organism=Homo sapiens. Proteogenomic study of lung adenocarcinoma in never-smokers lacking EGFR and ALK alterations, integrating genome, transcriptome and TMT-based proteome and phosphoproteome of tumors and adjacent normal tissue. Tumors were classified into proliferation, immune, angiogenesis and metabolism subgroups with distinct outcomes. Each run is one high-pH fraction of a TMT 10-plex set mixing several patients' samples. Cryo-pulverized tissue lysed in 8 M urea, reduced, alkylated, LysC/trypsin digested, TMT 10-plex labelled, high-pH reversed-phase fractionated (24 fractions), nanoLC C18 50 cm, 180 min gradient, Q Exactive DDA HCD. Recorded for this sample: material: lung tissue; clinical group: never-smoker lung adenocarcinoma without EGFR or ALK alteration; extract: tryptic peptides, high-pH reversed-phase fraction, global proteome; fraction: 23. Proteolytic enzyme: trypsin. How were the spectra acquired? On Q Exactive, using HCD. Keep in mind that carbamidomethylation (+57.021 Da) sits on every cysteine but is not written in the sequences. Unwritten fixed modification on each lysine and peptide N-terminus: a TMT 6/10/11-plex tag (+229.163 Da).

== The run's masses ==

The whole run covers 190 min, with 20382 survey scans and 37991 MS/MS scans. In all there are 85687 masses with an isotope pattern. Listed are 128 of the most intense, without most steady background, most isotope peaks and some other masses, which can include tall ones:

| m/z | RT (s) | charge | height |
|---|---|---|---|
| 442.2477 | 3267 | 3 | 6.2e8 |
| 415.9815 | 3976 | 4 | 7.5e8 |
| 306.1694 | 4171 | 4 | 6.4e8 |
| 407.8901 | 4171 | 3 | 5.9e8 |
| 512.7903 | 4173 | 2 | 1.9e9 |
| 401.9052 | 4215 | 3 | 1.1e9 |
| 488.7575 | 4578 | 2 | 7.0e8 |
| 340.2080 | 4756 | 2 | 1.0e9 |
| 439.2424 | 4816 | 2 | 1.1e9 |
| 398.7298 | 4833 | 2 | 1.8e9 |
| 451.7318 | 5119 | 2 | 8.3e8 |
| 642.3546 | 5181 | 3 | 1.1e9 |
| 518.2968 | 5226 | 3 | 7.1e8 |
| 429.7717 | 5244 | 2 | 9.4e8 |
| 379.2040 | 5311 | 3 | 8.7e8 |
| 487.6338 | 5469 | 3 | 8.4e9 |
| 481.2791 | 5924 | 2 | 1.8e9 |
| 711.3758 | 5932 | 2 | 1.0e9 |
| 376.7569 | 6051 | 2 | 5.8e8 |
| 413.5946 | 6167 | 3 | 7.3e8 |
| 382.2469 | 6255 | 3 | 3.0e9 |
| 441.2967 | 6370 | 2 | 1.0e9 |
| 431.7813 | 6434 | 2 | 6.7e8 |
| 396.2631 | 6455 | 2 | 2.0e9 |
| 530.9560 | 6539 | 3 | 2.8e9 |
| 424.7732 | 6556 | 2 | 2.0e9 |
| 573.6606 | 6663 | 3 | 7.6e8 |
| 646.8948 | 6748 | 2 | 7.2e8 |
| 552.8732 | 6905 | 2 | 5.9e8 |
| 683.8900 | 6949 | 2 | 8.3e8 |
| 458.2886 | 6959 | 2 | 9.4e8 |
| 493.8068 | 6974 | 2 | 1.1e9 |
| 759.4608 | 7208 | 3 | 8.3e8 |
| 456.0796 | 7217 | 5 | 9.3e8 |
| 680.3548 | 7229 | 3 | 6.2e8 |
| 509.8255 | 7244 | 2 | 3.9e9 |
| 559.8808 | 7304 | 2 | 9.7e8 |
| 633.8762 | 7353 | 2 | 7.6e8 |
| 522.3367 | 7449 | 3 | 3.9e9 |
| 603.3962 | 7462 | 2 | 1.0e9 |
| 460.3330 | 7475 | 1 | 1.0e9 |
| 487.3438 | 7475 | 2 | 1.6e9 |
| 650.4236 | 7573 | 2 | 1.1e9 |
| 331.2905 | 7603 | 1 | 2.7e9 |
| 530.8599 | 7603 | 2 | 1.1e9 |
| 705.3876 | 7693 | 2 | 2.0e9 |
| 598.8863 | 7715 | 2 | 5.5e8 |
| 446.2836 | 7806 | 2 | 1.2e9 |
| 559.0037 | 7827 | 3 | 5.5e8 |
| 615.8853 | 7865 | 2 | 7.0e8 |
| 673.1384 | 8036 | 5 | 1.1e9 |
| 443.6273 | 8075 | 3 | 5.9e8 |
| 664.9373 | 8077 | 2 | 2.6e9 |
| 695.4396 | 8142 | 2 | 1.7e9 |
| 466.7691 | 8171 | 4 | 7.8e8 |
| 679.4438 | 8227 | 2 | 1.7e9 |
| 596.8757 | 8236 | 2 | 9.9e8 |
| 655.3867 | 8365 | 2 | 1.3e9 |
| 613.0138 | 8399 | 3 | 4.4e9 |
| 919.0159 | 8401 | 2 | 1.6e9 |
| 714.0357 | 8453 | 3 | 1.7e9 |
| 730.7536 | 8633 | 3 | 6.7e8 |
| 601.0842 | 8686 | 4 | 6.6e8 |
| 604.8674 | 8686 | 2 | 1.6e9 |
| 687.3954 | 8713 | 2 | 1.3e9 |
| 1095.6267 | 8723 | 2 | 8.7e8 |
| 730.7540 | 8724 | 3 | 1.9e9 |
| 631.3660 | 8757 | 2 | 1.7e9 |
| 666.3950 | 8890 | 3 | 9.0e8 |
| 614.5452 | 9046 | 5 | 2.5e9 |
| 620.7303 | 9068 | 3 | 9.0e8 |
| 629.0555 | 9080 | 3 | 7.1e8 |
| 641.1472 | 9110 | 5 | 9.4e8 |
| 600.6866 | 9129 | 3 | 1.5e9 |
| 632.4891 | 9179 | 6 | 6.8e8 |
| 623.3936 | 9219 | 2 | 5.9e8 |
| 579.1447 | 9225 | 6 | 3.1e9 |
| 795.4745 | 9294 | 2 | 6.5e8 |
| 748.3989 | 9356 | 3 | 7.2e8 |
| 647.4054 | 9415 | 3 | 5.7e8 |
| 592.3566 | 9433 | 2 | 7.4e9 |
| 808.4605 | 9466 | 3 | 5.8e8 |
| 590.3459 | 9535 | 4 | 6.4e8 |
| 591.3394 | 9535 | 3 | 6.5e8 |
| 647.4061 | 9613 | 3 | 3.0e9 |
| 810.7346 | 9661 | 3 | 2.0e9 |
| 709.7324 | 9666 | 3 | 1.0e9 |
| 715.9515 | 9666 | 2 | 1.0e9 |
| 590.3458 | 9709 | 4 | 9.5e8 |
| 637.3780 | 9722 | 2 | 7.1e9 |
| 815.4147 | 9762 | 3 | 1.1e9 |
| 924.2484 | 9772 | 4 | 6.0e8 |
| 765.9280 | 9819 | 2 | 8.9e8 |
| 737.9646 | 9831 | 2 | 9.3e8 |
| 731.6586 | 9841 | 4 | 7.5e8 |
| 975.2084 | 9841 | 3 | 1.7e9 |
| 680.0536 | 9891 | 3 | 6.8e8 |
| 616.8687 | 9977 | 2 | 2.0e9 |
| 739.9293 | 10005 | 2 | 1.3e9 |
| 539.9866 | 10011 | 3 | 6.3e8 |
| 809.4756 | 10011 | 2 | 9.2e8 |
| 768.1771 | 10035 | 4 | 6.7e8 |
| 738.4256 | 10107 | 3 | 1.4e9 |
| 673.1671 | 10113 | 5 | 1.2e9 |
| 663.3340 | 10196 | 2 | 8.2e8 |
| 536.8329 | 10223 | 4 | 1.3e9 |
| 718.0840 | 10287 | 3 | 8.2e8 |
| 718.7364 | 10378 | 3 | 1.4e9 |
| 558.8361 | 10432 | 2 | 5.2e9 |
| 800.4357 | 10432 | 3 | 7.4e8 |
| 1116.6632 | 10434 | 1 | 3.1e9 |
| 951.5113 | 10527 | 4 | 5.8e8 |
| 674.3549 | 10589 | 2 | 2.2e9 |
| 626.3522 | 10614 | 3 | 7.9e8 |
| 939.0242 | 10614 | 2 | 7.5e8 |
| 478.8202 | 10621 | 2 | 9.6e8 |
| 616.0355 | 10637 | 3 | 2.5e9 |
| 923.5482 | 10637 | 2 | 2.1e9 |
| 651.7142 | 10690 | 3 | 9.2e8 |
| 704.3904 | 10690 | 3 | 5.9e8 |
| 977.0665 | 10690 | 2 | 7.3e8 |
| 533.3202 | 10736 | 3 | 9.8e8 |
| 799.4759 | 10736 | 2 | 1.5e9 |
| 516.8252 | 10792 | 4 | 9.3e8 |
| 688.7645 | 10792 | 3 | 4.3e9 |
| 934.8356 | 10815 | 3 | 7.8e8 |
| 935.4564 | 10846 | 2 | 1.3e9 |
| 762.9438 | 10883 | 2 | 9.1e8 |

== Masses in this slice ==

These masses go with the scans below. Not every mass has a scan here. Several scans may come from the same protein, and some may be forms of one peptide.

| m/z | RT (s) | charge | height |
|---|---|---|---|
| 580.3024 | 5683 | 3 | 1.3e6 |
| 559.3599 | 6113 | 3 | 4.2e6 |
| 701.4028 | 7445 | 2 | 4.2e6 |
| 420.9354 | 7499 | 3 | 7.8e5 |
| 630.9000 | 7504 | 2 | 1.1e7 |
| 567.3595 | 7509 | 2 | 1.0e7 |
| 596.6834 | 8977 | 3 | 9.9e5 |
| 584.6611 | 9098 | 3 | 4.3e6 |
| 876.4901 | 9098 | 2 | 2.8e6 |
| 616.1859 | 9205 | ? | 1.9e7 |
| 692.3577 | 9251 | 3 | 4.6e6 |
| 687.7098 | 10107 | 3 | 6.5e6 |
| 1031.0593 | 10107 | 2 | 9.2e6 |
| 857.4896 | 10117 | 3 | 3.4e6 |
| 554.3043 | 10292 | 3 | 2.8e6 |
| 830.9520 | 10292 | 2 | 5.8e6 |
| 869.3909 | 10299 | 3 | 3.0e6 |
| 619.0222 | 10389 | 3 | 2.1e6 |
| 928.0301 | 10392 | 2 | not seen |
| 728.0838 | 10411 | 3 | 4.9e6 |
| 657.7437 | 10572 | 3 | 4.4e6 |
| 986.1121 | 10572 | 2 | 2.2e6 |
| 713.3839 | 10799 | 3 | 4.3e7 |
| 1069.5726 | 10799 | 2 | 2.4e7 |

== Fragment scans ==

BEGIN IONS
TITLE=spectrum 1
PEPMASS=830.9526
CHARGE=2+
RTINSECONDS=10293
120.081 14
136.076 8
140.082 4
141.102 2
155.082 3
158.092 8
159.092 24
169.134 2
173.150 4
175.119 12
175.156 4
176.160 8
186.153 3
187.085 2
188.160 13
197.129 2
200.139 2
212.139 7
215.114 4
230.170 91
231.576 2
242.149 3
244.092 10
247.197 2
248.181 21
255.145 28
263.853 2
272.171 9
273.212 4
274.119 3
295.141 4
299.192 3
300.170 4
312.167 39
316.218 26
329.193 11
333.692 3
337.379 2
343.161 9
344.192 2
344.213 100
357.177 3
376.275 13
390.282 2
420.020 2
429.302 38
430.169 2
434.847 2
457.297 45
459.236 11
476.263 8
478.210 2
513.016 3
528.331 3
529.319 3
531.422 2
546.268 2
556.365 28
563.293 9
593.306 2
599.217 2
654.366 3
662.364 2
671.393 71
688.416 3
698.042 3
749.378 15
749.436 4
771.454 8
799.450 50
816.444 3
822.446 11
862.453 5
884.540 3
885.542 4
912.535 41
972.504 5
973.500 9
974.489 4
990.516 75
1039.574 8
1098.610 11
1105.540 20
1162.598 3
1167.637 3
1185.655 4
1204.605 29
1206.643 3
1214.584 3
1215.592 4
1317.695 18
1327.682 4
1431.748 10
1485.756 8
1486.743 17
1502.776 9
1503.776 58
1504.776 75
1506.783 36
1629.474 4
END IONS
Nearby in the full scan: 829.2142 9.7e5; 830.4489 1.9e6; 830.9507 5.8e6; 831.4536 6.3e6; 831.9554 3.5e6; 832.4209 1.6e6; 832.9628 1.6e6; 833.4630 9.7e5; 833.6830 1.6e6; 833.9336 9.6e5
Peptide: NIVDQIWSFGPR
Reliability: 0.99
Source protein: Elongation factor-like GTPase 1 (EFL1, Q7Z2Z2)
Explained peaks: 120.081 [imm F] | 155.082 [GP internal] | 158.092 [y1-NH3] | 159.092 [imm W] | 175.119 [y1] | 230.170 [whole tag] | 242.149 [QI internal] | 244.092 [DQ internal] | 255.145 [y2-NH3] | 272.171 [y2] | 274.119 [WS internal] | 300.170 [IW internal] | 312.167 [y3-NH3] | 316.218 [a1] | 329.193 [y3] | 343.161 [VDQ internal] | 344.213 [b1] | 357.177 [DQI internal] | 429.302 [a2] | 457.297 [b2] | 459.236 [y4-NH3] | 476.263 [y4] | 478.210 [WSFG internal] | 546.268 [y5-NH3] | 556.365 [b3] | 563.293 [y5] | 654.366 [b4-NH3] | 671.393 [b4] | 749.378 [y6] | 771.454 [a5] | 799.450 [b5] | 822.446 [p-NH3^2] | 862.453 [y7] | 884.540 [a6] | 912.535 [b6] | 972.504 [y8-H2O] | 990.516 [y8] | 1098.610 [b7] | 1105.540 [y9] | 1167.637 [b8-H2O] | 1185.655 [b8] | 1204.605 [y10] | 1317.695 [y11]

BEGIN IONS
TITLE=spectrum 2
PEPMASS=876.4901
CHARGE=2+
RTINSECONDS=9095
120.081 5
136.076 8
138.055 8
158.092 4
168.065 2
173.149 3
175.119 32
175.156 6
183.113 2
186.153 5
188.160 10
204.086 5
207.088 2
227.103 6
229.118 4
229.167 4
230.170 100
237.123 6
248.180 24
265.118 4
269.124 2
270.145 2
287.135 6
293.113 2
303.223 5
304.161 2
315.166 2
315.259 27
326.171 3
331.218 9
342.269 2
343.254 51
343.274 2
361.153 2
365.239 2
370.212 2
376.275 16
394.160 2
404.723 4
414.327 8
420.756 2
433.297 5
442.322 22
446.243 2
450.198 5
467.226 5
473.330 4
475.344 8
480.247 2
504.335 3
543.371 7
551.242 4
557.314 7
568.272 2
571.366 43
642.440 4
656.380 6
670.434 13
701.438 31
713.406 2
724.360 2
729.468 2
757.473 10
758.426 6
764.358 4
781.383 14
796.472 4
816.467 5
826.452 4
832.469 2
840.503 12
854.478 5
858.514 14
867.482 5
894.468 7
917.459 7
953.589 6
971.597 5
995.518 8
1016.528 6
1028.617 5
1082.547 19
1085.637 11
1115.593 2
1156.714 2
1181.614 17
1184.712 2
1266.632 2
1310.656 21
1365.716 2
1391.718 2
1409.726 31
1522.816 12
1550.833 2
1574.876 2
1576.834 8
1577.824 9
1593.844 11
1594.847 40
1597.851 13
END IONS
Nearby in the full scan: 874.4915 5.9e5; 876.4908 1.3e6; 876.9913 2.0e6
Peptide: LVEVSTIGGVTYER
Reliability: 0.99
Source protein: Gastrotropin (FABP6, P51161)
Explained peaks: 136.076 [imm Y] | 158.092 [y1-NH3] | 175.119 [y1] | 229.118 [VE internal] | 230.170 [whole tag] | 237.123 [TY-CO internal] | 265.118 [TY internal] | 287.135 [y2-NH3] | 293.113 [YE internal] | 304.161 [y2] | 315.166 [GGVT internal] | 315.259 [a1] | 343.254 [b1] | 394.160 [TYE internal] | 414.327 [a2] | 442.322 [b2] | 450.198 [y3-NH3] | 467.226 [y3] | 543.371 [a3] | 551.242 [y4-NH3] | 568.272 [y4] | 571.366 [b3] | 642.440 [a4] | 670.434 [b4] | 724.360 [y6] | 764.358 [y7-NH3] | 781.383 [y7] | 840.503 [b6-H2O] | 858.514 [b6] | 867.482 [p-H2O^2] | 894.468 [y8] | 953.589 [b7-H2O] | 971.597 [b7] | 995.518 [y9] | 1028.617 [b8] | 1082.547 [y10] | 1085.637 [b9] | 1156.714 [a10] | 1181.614 [y11] | 1184.712 [b10] | 1310.656 [y12] | 1391.718 [y13-H2O] | 1409.726 [y13]

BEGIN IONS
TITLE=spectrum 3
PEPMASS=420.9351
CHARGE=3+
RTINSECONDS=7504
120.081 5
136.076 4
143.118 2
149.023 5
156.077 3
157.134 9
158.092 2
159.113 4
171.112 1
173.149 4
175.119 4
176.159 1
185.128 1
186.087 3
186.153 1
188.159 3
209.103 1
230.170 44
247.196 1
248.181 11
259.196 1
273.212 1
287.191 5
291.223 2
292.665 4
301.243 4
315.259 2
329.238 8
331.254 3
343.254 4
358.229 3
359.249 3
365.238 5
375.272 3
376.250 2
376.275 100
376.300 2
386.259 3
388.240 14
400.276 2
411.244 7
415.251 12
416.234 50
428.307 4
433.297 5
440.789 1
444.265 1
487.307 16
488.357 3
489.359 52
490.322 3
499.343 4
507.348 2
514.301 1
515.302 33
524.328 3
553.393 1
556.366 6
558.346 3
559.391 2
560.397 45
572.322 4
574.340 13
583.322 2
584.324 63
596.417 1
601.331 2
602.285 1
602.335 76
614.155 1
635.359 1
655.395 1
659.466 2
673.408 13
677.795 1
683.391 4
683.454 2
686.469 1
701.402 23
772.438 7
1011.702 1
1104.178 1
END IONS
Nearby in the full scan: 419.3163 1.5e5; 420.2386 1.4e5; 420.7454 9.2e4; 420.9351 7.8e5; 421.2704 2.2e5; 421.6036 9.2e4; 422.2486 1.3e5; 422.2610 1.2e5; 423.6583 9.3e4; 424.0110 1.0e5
Peptide: GEVSVALK
Reliability: 0.99
Source protein: Enhancer of mRNA-decapping protein 4 (EDC4, Q6P2E9)
Explained peaks: 143.118 [VA-CO internal] | 157.134 [AL-CO internal] | 171.112 [VA internal] | 185.128 [AL internal] | 230.170 [whole tag] | 259.196 [a1] | 287.191 [b1] | 359.249 [y1-NH3] | 365.238 [y5-NH3^2] | 376.275 [y1] | 388.240 [a2] | 416.234 [b2] | 487.307 [a3] | 489.359 [y2] | 515.302 [b3] | 560.397 [y3] | 574.340 [a4] | 584.324 [b4-H2O] | 602.335 [b4] | 659.466 [y4] | 673.408 [a5] | 683.391 [b5-H2O] | 701.402 [b5] | 772.438 [b6]

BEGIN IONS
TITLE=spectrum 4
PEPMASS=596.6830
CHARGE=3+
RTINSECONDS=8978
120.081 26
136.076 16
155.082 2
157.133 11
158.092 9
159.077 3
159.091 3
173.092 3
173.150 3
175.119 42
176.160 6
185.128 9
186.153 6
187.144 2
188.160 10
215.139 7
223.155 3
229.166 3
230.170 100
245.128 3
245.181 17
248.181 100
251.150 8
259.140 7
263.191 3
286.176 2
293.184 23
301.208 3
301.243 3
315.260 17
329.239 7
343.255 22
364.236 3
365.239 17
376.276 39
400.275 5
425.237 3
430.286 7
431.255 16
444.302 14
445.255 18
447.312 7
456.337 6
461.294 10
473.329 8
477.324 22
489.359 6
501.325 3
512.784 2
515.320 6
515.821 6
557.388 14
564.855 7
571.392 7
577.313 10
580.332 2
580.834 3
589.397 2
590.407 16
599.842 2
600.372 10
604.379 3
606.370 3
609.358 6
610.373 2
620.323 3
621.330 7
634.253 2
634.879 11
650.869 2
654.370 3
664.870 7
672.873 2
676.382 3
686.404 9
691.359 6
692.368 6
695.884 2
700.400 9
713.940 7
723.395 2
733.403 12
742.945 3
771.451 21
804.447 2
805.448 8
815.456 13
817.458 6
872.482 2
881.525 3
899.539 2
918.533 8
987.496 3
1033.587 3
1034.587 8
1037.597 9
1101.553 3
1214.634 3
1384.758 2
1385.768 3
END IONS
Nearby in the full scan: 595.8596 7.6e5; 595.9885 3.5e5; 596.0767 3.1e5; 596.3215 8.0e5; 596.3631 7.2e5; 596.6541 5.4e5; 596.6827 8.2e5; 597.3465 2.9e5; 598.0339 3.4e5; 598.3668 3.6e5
Peptide: LTILNDRGVGMLTR
Reliability: 0.99
Source protein: Nck-associated protein 1 (NCKAP1, Q9Y2A7)
Explained peaks: 158.092 [y1-NH3] | 175.119 [y1] | 230.170 [whole tag] | 259.140 [y2-NH3] | 315.260 [a1] | 343.255 [b1] | 444.302 [b2] | 445.255 [y8^2] | 557.388 [b3] | 577.313 [y5] | 606.370 [b9^2] | 634.879 [b10^2] | 672.873 [y12^2] | 676.382 [y6] | 700.400 [b11^2] | 723.395 [y13^2] | 733.403 [y7] | 872.482 [y8-NH3] | 881.525 [b6-H2O] | 899.539 [b6] | 987.496 [y9-NH3] | 1101.553 [y10-NH3] | 1214.634 [y11-NH3]

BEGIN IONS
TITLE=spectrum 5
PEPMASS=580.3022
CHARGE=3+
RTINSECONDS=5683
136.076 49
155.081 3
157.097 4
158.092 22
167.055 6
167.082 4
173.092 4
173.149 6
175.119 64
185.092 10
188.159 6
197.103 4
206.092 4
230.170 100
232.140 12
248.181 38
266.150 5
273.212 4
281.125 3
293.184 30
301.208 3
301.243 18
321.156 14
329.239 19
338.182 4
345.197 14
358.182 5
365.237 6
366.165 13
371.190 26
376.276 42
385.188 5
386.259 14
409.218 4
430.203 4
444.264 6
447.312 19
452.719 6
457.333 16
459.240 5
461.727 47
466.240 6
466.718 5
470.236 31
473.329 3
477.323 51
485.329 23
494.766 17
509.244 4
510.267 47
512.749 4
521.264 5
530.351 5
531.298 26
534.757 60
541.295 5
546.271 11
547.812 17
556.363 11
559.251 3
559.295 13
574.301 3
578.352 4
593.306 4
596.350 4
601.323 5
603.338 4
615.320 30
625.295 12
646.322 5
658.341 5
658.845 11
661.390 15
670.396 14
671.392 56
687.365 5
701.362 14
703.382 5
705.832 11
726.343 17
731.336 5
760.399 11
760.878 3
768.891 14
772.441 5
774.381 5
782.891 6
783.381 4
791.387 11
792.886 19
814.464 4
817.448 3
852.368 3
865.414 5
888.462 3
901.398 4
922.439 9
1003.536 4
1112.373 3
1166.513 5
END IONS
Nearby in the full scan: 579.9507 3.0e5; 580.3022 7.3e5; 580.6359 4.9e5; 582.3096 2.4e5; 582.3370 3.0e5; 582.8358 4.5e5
Peptide: VGVADEGRTDTAYR
Reliability: 0.99
Source protein: Alanine--tRNA ligase, mitochondrial (AARS2, Q5JTZ9)
Explained peaks: 136.076 [imm Y] | 155.081 [TA-H2O internal] | 157.097 [GV internal] | 158.092 [y1-NH3] | 173.092 [TA internal] | 175.119 [y1] | 230.170 [whole tag] | 301.243 [a1] | 321.156 [y2-NH3] | 329.239 [b1] | 338.182 [y2] | 386.259 [b2] | 409.218 [y3] | 430.203 [GRTD internal] | 457.333 [a3] | 461.727 [y8-NH3^2] | 470.236 [y8^2] | 485.329 [b3] | 510.267 [y4] | 534.757 [y9^2] | 556.363 [b4] | 574.301 [p-H2O^3] | 615.320 [b10^2] | 625.295 [y5] | 671.392 [b5] | 701.362 [b12^2] | 705.832 [y13^2] | 726.343 [y6] | 774.381 [b13-NH3^2] | 782.891 [b13^2] | 865.414 [y7-NH3] | 922.439 [y8-NH3] | 1166.513 [y10-NH3]

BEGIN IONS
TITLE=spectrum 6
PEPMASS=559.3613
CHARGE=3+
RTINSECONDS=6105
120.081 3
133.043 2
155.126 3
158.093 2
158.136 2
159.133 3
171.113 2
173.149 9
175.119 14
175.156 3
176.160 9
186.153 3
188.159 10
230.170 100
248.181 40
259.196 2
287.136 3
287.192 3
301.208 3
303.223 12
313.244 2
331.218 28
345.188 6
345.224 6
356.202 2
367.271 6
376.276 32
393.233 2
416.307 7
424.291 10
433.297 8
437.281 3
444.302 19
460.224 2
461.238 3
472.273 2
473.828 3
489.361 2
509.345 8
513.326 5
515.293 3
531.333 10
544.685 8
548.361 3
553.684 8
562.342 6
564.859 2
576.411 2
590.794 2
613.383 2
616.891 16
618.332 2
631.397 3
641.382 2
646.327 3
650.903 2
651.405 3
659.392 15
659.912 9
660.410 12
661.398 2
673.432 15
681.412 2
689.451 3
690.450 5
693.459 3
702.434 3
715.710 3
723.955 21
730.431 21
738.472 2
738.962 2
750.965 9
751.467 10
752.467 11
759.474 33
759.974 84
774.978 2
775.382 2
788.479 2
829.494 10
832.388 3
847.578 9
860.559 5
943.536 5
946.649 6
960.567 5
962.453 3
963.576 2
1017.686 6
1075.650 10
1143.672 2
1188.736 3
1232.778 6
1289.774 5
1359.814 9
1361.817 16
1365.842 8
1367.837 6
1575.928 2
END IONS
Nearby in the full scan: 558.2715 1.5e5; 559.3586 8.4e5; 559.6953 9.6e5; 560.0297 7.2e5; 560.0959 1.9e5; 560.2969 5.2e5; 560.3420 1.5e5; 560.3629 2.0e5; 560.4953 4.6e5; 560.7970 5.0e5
Peptide: TISQAVNKK
Reliability: 0.99
Source protein: Nck-associated protein 1 (NCKAP1, Q9Y2A7)
Explained peaks: 230.170 [whole tag] | 287.136 [SQA internal] | 303.223 [a1] | 331.218 [b1] | 367.271 [y2^2] | 376.276 [y1] | 416.307 [a2] | 424.291 [y3^2] | 444.302 [b2] | 473.828 [y4^2] | 509.345 [y5^2] | 513.326 [b3-H2O] | 531.333 [b3] | 553.684 [p-NH3^3] | 564.859 [y6-NH3^2] | 616.891 [y7^2] | 631.397 [a4] | 641.382 [b4-H2O] | 650.903 [b8^2] | 651.405 [b8^2 isotope] | 659.392 [b4] | 673.432 [y8^2] | 702.434 [a5] | 730.431 [b5] | 829.494 [b6] | 847.578 [y3] | 943.536 [b7] | 946.649 [y4] | 1017.686 [y5] | 1232.778 [y7]

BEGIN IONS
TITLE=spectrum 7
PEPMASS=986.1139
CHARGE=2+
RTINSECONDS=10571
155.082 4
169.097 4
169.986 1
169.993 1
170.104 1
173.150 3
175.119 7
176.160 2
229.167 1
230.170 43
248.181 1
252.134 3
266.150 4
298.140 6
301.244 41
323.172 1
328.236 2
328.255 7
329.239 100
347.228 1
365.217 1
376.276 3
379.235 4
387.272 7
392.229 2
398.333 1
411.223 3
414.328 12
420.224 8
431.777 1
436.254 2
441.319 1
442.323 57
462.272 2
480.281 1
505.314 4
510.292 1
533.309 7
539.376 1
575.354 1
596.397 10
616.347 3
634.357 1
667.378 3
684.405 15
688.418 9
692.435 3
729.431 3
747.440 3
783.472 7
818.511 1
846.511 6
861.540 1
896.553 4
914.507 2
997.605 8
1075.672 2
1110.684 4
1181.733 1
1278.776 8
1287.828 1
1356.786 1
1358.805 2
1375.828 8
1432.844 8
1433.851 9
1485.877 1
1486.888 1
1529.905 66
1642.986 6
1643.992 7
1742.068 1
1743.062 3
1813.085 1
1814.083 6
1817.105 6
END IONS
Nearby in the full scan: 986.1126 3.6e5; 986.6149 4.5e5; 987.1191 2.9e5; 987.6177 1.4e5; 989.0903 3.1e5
Peptide: VIPGPPALTLVPAELVR
Reliability: 0.99
Source protein: Macrophage colony-stimulating factor 1 receptor (CSF1R, P07333)
Explained peaks: 155.082 [PG internal] | 169.097 [PA internal] | 175.119 [y1] | 230.170 [whole tag] | 252.134 [PGP internal] | 266.150 [PPA internal] | 298.140 [PAE internal] | 301.244 [a1] | 323.172 [GPPA internal] | 329.239 [b1] | 365.217 [IPGP internal] | 379.235 [PPAL internal] | 387.272 [y3] | 411.223 [PAEL internal] | 414.328 [a2] | 420.224 [PGPPA internal] | 442.323 [b2] | 480.281 [PPALT internal] | 510.292 [PAELV internal] | 533.309 [PGPPAL internal] | 539.376 [b3] | 596.397 [b4] | 667.378 [y6-NH3] | 684.405 [y6] | 688.418 [y13^2] | 783.472 [y7] | 861.540 [b7] | 896.553 [y8] | 997.605 [y9] | 1075.672 [b9] | 1110.684 [y10] | 1181.733 [y11] | 1278.776 [y12] | 1287.828 [b11] | 1358.805 [y13-NH3] | 1375.828 [y13] | 1432.844 [y14] | 1433.851 [y14 isotope] | 1529.905 [y15] | 1642.986 [y16] | 1643.992 [y16 isotope]

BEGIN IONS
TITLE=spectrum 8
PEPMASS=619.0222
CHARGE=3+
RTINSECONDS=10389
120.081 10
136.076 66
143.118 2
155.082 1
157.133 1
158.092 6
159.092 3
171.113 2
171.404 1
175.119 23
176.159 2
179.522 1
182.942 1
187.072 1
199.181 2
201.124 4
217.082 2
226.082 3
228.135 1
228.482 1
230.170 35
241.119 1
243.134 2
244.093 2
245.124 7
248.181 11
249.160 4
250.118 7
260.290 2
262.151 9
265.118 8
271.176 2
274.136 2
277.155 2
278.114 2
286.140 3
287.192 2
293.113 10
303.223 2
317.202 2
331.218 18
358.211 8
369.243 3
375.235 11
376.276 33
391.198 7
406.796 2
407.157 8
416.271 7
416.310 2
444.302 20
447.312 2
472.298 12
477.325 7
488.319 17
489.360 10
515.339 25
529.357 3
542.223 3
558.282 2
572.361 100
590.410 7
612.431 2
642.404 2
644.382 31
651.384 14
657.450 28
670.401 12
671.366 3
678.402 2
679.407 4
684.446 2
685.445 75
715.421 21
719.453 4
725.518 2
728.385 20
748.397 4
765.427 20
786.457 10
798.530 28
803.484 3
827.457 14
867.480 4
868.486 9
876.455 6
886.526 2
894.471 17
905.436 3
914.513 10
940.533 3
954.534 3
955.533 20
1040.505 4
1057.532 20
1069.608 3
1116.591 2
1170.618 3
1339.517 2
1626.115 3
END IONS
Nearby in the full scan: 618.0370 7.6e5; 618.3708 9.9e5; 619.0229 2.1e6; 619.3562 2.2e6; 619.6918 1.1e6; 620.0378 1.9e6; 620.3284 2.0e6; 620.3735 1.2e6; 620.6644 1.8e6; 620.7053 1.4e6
Peptide: TIAGIIYENYLLSR
Reliability: 0.99
Source protein: Protein strawberry notch homolog 1 (SBNO1, A3KN83)
Explained peaks: 136.076 [imm Y] | 143.118 [GI-CO internal] | 158.092 [y1-NH3] | 171.113 [GI internal] | 175.119 [y1] | 201.124 [LS internal] | 226.082 [EN-H2O internal] | 230.170 [whole tag] | 244.093 [EN internal] | 245.124 [y2-NH3] | 249.160 [IY-CO internal] | 250.118 [NY-CO internal] | 262.151 [y2] | 265.118 [YE-CO internal] | 277.155 [IY internal] | 278.114 [NY internal] | 293.113 [YE internal] | 303.223 [a1] | 331.218 [b1] | 358.211 [y3-NH3] | 375.235 [y3] | 391.198 [NYL internal] | 407.157 [YEN internal] | 416.310 [a2] | 444.302 [b2] | 488.319 [y4] | 515.339 [b3] | 572.361 [b4] | 651.384 [y5] | 657.450 [a5] | 685.445 [b5] | 748.397 [y6-NH3] | 765.427 [y6] | 798.530 [b6] | 876.455 [y7-H2O] | 894.471 [y7] | 1040.505 [y8-NH3] | 1057.532 [y8] | 1170.618 [y9]

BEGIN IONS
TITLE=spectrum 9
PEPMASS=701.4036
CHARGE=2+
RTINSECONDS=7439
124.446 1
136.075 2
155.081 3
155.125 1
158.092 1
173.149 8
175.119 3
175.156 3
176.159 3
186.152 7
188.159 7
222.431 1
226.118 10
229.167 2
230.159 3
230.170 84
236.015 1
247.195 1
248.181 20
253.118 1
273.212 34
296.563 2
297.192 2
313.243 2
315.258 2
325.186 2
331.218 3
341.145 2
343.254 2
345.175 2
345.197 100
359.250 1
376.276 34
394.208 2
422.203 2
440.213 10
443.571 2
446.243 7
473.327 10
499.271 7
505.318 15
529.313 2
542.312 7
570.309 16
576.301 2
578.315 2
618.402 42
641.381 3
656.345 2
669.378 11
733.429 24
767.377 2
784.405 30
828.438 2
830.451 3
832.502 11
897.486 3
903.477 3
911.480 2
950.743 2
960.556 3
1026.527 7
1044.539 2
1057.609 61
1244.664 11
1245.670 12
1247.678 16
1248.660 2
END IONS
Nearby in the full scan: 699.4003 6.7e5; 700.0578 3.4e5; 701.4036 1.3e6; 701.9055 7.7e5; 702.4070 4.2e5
Peptide: DPGAVDLEK
Reliability: 0.99
Source protein: MIF4G domain-containing protein (MIF4GD, A9UHW6)
Explained peaks: 155.081 [PG internal] | 226.118 [PGA internal] | 230.170 [whole tag] | 325.186 [PGAV internal] | 345.197 [b1] | 359.250 [y1-NH3] | 376.276 [y1] | 440.213 [PGAVD internal] | 499.271 [b3] | 505.318 [y2] | 529.313 [y8^2] | 542.312 [a4] | 570.309 [b4] | 618.402 [y3] | 641.381 [a5] | 669.378 [b5] | 733.429 [y4] | 784.405 [b6] | 832.502 [y5] | 897.486 [b7] | 960.556 [y7] | 1026.527 [b8] | 1057.609 [y8]

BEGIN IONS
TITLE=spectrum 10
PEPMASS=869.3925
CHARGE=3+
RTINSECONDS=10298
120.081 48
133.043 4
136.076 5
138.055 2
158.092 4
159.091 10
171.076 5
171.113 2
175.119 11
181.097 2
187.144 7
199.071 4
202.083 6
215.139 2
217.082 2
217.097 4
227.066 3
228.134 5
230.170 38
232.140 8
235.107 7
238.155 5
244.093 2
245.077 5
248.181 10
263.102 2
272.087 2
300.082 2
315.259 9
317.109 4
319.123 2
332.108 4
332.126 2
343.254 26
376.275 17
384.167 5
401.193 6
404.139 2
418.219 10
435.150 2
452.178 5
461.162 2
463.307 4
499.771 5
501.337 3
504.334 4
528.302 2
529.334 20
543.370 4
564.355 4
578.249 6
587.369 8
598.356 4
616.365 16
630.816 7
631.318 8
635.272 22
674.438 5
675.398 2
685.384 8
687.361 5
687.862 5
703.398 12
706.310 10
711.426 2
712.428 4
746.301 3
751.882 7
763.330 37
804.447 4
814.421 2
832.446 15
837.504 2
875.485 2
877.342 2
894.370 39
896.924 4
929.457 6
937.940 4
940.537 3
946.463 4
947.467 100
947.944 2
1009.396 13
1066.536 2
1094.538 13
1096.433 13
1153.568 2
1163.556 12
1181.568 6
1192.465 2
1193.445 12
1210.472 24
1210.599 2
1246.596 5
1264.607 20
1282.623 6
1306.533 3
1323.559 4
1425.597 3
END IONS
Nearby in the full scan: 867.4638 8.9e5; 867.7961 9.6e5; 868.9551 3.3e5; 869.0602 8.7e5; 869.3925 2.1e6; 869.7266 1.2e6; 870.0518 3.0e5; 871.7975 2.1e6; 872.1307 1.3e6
Peptide: LWSSEDFSTLNSDMGAGCWGR picked at isotope +1
Reliability: 0.99
Source protein: Galactocerebrosidase (GALC, P54803)
Explained peaks: 120.081 [imm F] | 133.043 [imm C(cam)] | 158.092 [y1-NH3] | 159.091 [imm W] | 175.119 [y1] | 187.144 [TL-CO internal] | 199.071 [SE-H2O internal] | 202.083 [NS internal] | 215.139 [TL internal] | 217.082 [SE internal] | 217.097 [FS-H2O internal] | 227.066 [ED-H2O internal] | 228.134 [LN internal] | 230.170 [whole tag] | 232.140 [y2] | 235.107 [FS internal] | 245.077 [ED internal] | 263.102 [DF internal] | 315.259 [a1] | 317.109 [NSD internal] | 332.108 [SED internal] | 343.254 [b1] | 401.193 [y3-NH3] | 404.139 [GCW internal] | 418.219 [y3] | 461.162 [GCWG internal] | 501.337 [a2] | 529.334 [b2] | 578.249 [y4] | 598.356 [b3-H2O] | 616.365 [b3] | 635.272 [y5] | 685.384 [b4-H2O] | 703.398 [b4] | 706.310 [y6] | 746.301 [y7-NH3] | 763.330 [y7] | 804.447 [a5] | 832.446 [b5] | 877.342 [y8-NH3] | 894.370 [y8] | 929.457 [b6-H2O] | 947.467 [b6] | 1009.396 [y9] | 1066.536 [a7] | 1094.538 [b7] | 1096.433 [y10] | 1153.568 [a8] | 1163.556 [b8-H2O] | 1181.568 [b8] | 1192.465 [y11-H2O] | 1193.445 [y11-NH3] | 1210.472 [y11] | 1264.607 [b9-H2O] | 1282.623 [b9] | 1306.533 [y12-NH3] | 1323.559 [y12]

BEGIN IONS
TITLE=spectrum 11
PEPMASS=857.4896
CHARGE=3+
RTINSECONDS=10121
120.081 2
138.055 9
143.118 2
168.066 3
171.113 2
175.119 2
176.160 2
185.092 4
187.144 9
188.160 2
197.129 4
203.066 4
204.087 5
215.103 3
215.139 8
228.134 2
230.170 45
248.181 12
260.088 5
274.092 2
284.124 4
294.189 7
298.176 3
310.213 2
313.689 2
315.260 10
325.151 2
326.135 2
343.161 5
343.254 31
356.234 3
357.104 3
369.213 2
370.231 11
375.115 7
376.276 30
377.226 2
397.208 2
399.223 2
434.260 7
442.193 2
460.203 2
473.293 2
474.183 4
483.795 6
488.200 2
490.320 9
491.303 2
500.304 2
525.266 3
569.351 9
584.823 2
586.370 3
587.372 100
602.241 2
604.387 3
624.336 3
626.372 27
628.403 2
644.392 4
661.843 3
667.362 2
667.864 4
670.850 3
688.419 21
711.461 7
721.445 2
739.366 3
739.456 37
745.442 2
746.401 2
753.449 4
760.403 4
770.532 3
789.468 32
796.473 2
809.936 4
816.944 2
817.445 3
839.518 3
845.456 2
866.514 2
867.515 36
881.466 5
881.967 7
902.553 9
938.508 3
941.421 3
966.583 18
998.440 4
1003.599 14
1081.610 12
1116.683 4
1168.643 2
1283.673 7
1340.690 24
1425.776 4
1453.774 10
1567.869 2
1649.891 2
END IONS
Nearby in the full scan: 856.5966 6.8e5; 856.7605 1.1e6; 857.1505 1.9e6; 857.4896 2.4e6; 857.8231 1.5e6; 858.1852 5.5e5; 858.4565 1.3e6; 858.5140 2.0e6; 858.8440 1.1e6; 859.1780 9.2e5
Peptide: IPEGIQVDSDGLITITTPNK picked at isotope +1
Reliability: 0.99
Source protein: Elongation factor-like GTPase 1 (EFL1, Q7Z2Z2)
Explained peaks: 143.118 [GI-CO internal] | 171.113 [GI internal] | 187.144 [IT-CO internal] | 197.129 [IT-H2O internal] | 203.066 [DS internal] | 215.103 [VD internal] | 215.139 [IT internal] | 228.134 [QV internal] | 230.170 [whole tag] | 260.088 [SDG internal] | 284.124 [PEG internal] | 294.189 [y3^2] | 315.260 [a1] | 343.161 [QVD internal] | 343.254 [b1] | 375.115 [DSDG internal] | 376.276 [y1] | 397.208 [PEGI internal] | 399.223 [DGLI internal] | 473.293 [y2-NH3] | 490.320 [y2] | 525.266 [PEGIQ internal] | 569.351 [b3] | 587.372 [y3] | 624.336 [PEGIQV internal] | 626.372 [b4] | 688.419 [y4] | 711.461 [a5] | 721.445 [b5-H2O] | 739.456 [b5] | 789.468 [y5] | 839.518 [a6] | 867.515 [b6] | 902.553 [y6] | 966.583 [b7] | 1003.599 [y7] | 1081.610 [b8] | 1116.683 [y8] | 1168.643 [b9] | 1283.673 [b10] | 1340.690 [b11] | 1425.776 [a12] | 1453.774 [b12] | 1649.891 [b14-H2O]

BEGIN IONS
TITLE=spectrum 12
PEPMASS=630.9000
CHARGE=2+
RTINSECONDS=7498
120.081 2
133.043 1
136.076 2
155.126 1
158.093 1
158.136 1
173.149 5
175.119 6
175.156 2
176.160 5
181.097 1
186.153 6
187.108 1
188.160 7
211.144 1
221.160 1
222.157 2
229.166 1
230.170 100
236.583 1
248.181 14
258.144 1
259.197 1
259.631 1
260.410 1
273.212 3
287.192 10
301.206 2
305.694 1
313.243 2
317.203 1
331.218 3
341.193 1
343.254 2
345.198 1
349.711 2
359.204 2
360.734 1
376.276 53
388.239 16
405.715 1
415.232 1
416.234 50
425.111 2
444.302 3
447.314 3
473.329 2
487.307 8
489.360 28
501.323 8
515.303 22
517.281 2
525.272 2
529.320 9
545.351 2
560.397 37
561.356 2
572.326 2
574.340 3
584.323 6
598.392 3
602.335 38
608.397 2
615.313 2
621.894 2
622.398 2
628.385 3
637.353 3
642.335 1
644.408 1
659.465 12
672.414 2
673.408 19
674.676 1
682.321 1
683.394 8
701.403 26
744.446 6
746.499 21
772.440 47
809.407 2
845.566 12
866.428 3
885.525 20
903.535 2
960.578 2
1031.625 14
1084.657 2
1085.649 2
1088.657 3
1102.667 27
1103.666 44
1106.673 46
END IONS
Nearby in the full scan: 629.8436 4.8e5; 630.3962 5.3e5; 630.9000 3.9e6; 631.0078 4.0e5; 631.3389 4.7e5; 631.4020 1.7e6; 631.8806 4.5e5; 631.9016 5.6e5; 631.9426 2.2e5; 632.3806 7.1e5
Same neutral mass as scan 3, in a different charge state and at about the same time. The peaks in common include scan 3's b3, b4, b5, b6, y1, y2, y3 and y4.
Peptide: GEVSVALK
Reliability: 0.99
Source protein: Enhancer of mRNA-decapping protein 4 (EDC4, Q6P2E9)
Explained peaks: 187.108 [VS internal] | 230.170 [whole tag] | 258.144 [SVA internal] | 259.197 [a1] | 287.192 [b1] | 376.276 [y1] | 388.239 [a2] | 416.234 [b2] | 487.307 [a3] | 489.360 [y2] | 515.303 [b3] | 560.397 [y3] | 574.340 [a4] | 584.323 [b4-H2O] | 602.335 [b4] | 621.894 [p-H2O^2] | 622.398 [p-H2O^2 isotope] | 659.465 [y4] | 673.408 [a5] | 683.394 [b5-H2O] | 701.403 [b5] | 744.446 [a6] | 746.499 [y5] | 772.440 [b6] | 845.566 [y6] | 885.525 [b7]

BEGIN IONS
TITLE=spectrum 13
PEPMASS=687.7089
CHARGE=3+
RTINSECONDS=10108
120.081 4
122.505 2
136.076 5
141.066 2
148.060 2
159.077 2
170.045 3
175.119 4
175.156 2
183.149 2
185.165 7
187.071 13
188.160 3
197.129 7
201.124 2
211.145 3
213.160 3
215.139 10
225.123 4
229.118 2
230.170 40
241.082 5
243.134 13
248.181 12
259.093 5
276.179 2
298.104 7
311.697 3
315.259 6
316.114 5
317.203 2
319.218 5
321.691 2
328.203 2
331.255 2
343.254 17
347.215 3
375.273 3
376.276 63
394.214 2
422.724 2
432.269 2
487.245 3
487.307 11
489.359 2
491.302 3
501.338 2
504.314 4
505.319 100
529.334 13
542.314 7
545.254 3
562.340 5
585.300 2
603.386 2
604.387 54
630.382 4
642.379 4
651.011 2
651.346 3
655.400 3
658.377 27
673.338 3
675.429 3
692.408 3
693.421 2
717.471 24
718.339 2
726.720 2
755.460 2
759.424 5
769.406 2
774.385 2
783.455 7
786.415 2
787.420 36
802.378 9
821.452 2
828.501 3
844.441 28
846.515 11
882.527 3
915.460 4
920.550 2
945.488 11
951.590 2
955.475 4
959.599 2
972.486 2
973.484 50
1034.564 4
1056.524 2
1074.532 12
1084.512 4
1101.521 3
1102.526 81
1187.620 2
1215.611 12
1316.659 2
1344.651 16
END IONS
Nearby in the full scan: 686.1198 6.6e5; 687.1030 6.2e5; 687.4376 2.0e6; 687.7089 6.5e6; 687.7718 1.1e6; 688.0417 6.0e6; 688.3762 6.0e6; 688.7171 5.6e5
Peptide: LWEEGEELELVEK
Reliability: 0.99
Source protein: Urokinase plasminogen activator surface receptor (PLAUR, Q03405)
Explained peaks: 159.077 [EG-CO internal] | 185.165 [LV-CO internal] | 187.071 [EG internal] | 201.124 [VE-CO internal] | 213.160 [LV internal] | 215.139 [EL-CO internal] | 225.123 [EL-H2O internal] | 229.118 [VE internal] | 230.170 [whole tag] | 241.082 [EE-H2O internal] | 243.134 [EL internal] | 259.093 [EE internal] | 298.104 [EEG-H2O internal] | 315.259 [a1] | 316.114 [EEG internal] | 343.254 [b1] | 376.276 [y1] | 487.307 [y2-H2O] | 501.338 [a2] | 505.319 [y2] | 529.334 [b2] | 604.387 [y3] | 630.382 [a3] | 658.377 [b3] | 717.471 [y4] | 759.424 [a4] | 769.406 [b4-H2O] | 787.420 [b4] | 828.501 [y5-H2O] | 844.441 [b5] | 846.515 [y5] | 945.488 [a6] | 955.475 [b6-H2O] | 959.599 [y6] | 973.484 [b6] | 1074.532 [a7] | 1084.512 [b7-H2O] | 1102.526 [b7] | 1187.620 [a8] | 1215.611 [b8] | 1316.659 [a9] | 1344.651 [b9]

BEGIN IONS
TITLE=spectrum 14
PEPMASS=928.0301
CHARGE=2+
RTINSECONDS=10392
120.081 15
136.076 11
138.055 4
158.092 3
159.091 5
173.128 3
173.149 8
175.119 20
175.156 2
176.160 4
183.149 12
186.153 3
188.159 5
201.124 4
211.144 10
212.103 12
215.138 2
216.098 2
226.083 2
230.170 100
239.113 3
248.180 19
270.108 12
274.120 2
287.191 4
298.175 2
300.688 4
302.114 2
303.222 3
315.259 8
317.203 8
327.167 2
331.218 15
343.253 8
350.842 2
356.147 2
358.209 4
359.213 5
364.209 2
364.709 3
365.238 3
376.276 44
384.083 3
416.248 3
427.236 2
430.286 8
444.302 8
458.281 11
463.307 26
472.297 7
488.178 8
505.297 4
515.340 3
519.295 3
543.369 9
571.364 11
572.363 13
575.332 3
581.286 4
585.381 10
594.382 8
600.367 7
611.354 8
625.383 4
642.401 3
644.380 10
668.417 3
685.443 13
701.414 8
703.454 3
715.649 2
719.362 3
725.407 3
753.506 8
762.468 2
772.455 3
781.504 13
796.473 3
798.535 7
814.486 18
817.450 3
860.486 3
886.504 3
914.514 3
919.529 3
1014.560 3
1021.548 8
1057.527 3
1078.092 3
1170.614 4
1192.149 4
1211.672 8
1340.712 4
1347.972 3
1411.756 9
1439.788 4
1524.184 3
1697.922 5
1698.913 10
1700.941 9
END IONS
Same neutral mass as scan 8, in a different charge state and at about the same time. The peaks in common include scan 8's b2, b3, b4, b5, b6, y1, y8 and y9.
Peptide: TIAGIIYENYLLSR
Reliability: 0.99
Source protein: Protein strawberry notch homolog 1 (SBNO1, A3KN83)
Explained peaks: 136.076 [imm Y] | 158.092 [y1-NH3] | 175.119 [y1] | 230.170 [whole tag] | 303.222 [a1] | 331.218 [b1] | 358.209 [y3-NH3] | 444.302 [b2] | 515.340 [b3] | 572.363 [b4] | 685.443 [b5] | 798.535 [b6] | 1057.527 [y8] | 1170.614 [y9] | 1340.712 [y11] | 1411.756 [y12]

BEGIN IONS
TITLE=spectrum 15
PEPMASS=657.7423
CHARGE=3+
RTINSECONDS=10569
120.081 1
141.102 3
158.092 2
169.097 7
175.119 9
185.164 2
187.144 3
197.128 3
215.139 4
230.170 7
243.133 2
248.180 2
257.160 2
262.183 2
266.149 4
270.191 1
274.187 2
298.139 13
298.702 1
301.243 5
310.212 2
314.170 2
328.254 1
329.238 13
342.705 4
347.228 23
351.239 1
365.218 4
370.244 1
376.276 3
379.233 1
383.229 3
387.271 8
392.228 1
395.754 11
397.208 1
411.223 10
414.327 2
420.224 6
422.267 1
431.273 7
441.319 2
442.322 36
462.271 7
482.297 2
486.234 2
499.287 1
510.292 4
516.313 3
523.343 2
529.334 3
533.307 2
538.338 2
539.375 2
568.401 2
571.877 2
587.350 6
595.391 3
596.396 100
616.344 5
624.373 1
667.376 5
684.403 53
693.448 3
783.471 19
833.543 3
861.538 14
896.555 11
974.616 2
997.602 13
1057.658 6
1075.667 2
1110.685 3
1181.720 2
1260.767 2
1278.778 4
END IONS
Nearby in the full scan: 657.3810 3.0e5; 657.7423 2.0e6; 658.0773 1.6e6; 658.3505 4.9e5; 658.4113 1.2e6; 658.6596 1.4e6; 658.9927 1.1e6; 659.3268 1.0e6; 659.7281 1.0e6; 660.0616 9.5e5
The same neutral mass as scan 7, in a different charge state and at about the same time. Shared peaks include that scan's y3, y6, y7, y8, y9, y10, y11 and y12.
Peptide: VIPGPPALTLVPAELVR
Reliability: 0.99
Source protein: Macrophage colony-stimulating factor 1 receptor (CSF1R, P07333)
Explained peaks: 141.102 [PA-CO internal] | 158.092 [y1-NH3] | 169.097 [PA internal] | 175.119 [y1] | 187.144 [LT-CO internal] | 197.128 [VP internal] | 215.139 [LT internal] | 230.170 [whole tag] | 243.133 [EL internal] | 257.160 [y2-NH3] | 266.149 [PPA internal] | 274.187 [y2] | 298.139 [PAE internal] | 301.243 [a1] | 310.212 [LVP internal] | 314.170 [AEL internal] | 329.238 [b1] | 342.705 [y6^2] | 365.218 [IPGP internal] | 370.244 [y3-NH3] | 379.233 [PPAL internal] | 383.229 [PALT internal] | 387.271 [y3] | 397.208 [VPAE internal] | 411.223 [PAEL internal] | 414.327 [a2] | 420.224 [PGPPA internal] | 442.322 [b2] | 499.287 [y4-NH3] | 510.292 [PAELV internal] | 516.313 [y4] | 533.307 [PGPPAL internal] | 539.375 [b3] | 568.401 [a4] | 587.350 [y5] | 596.396 [b4] | 667.376 [y6-NH3] | 684.403 [y6] | 693.448 [b5] | 783.471 [y7] | 833.543 [a7] | 861.538 [b7] | 896.555 [y8] | 974.616 [b8] | 997.602 [y9] | 1057.658 [b9-H2O] | 1075.667 [b9] | 1110.685 [y10] | 1181.720 [y11] | 1260.767 [y12-H2O] | 1278.778 [y12]

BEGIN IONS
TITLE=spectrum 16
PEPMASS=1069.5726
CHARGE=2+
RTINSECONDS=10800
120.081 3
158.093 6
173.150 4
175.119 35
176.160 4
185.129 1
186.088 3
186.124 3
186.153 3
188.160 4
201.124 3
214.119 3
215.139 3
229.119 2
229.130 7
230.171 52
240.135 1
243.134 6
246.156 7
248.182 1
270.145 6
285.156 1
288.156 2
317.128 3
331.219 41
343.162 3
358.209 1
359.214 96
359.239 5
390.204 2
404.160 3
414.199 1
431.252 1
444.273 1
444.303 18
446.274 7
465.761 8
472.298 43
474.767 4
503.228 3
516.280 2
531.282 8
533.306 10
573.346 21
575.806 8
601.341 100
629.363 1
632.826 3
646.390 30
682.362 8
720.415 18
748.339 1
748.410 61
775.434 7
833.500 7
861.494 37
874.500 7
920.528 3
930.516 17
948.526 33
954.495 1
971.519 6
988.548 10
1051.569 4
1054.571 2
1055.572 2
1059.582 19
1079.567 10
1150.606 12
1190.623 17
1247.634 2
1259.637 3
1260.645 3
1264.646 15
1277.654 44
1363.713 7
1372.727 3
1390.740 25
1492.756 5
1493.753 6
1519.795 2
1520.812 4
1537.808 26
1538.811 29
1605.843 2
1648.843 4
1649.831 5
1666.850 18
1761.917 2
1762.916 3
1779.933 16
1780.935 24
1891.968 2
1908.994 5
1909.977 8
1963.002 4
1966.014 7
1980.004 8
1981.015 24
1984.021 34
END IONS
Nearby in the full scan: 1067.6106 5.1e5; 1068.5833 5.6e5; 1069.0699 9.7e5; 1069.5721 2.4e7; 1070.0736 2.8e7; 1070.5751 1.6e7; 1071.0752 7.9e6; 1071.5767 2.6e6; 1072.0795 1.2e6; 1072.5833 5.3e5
Peptide: ELEFLSMANVELSSLAR
Reliability: 0.99
Source protein: Acidic leucine-rich nuclear phosphoprotein 32 family member E (ANP32E, Q9BTT0)
Explained peaks: 120.081 [imm F] | 158.093 [y1-NH3] | 175.119 [y1] | 185.129 [LA internal] | 186.088 [AN internal] | 186.124 [NV-CO internal] | 201.124 [LS internal] | 214.119 [NV internal] | 215.139 [LE-CO internal] | 229.119 [VE internal] | 229.130 [y2-NH3] | 230.171 [whole tag] | 243.134 [LE internal] | 246.156 [y2] | 270.145 [LSS-H2O internal] | 285.156 [ANV internal] | 288.156 [LSS internal] | 317.128 [MAN internal] | 331.219 [a1] | 343.162 [NVE internal] | 359.214 [b1] | 359.239 [y3] | 390.204 [LEF internal] | 404.160 [SMAN internal] | 414.199 [ANVE internal] | 444.303 [a2] | 446.274 [y4] | 472.298 [b2] | 516.280 [y5-NH3] | 533.306 [y5] | 573.346 [a3] | 601.341 [b3] | 629.363 [y6-NH3] | 646.390 [y6] | 720.415 [a4] | 748.410 [b4] | 775.434 [y7] | 833.500 [a5] | 861.494 [b5] | 874.500 [y8] | 920.528 [a6] | 930.516 [b6-H2O] | 948.526 [b6] | 971.519 [y9-NH3] | 988.548 [y9] | 1051.569 [a7] | 1059.582 [y10] | 1079.567 [b7] | 1150.606 [b8] | 1190.623 [y11] | 1259.637 [y12-H2O] | 1260.645 [y12-H2O isotope] | 1264.646 [b9] | 1277.654 [y12] | 1363.713 [b10] | 1372.727 [y13-H2O] | 1390.740 [y13] | 1492.756 [b11] | 1493.753 [b11 isotope] | 1519.795 [y14-H2O] | 1537.808 [y14] | 1538.811 [y14 isotope] | 1605.843 [b12] | 1648.843 [y15-H2O] | 1649.831 [y15-NH3] | 1666.850 [y15] | 1762.916 [y16-NH3]

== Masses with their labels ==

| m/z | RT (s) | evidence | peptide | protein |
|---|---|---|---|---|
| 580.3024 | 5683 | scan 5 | VGVADEGRTDTAYR | AARS2 |
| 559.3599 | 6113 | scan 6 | TISQAVNKK | NCKAP1 |
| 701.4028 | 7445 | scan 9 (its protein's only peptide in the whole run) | DPGAVDLEK | MIF4GD (rests on one peptide) |
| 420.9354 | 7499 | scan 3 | GEVSVALK | EDC4 |
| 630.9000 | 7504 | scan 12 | GEVSVALK | EDC4 |
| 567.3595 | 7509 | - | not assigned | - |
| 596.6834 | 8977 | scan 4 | LTILNDRGVGMLTR | NCKAP1 |
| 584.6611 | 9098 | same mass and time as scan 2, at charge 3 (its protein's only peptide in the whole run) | LVEVSTIGGVTYER | FABP6 (rests on one peptide) |
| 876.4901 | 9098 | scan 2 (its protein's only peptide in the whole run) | LVEVSTIGGVTYER | FABP6 (rests on one peptide) |
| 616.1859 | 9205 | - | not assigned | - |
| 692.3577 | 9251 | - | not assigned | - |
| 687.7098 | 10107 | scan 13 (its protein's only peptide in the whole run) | LWEEGEELELVEK | PLAUR (rests on one peptide) |
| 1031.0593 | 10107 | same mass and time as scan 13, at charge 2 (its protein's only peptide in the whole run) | LWEEGEELELVEK | PLAUR (rests on one peptide) |
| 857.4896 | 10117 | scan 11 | IPEGIQVDSDGLITITTPNK picked at isotope +1 | EFL1 |
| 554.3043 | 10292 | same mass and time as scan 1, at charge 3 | NIVDQIWSFGPR | EFL1 |
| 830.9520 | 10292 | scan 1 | NIVDQIWSFGPR | EFL1 |
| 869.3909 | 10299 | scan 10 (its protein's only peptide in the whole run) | LWSSEDFSTLNSDMGAGCWGR picked at isotope +1 | GALC (rests on one peptide) |
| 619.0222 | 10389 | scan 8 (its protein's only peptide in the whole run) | TIAGIIYENYLLSR | SBNO1 (rests on one peptide) |
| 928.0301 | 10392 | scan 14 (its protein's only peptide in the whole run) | TIAGIIYENYLLSR | SBNO1 (rests on one peptide) |
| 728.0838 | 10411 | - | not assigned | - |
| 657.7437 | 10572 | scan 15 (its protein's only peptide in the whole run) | VIPGPPALTLVPAELVR | CSF1R (rests on one peptide) |
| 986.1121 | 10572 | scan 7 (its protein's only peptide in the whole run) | VIPGPPALTLVPAELVR | CSF1R (rests on one peptide) |
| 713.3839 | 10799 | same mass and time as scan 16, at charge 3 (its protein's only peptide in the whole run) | ELEFLSMANVELSSLAR | ANP32E (rests on one peptide) |
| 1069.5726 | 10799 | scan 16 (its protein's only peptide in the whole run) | ELEFLSMANVELSSLAR | ANP32E (rests on one peptide) |

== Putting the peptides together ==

- Scans 1 and 11: 2 peptides of Elongation factor-like GTPase 1 (EFL1, Q7Z2Z2). These scans cover residues 728-747 and 818-829 of its 1120 residues.
- Scans 4 and 6: 2 peptides of Nck-associated protein 1 (NCKAP1, Q9Y2A7). These scans cover residues 17-30 and 636-644 of its 1128 residues.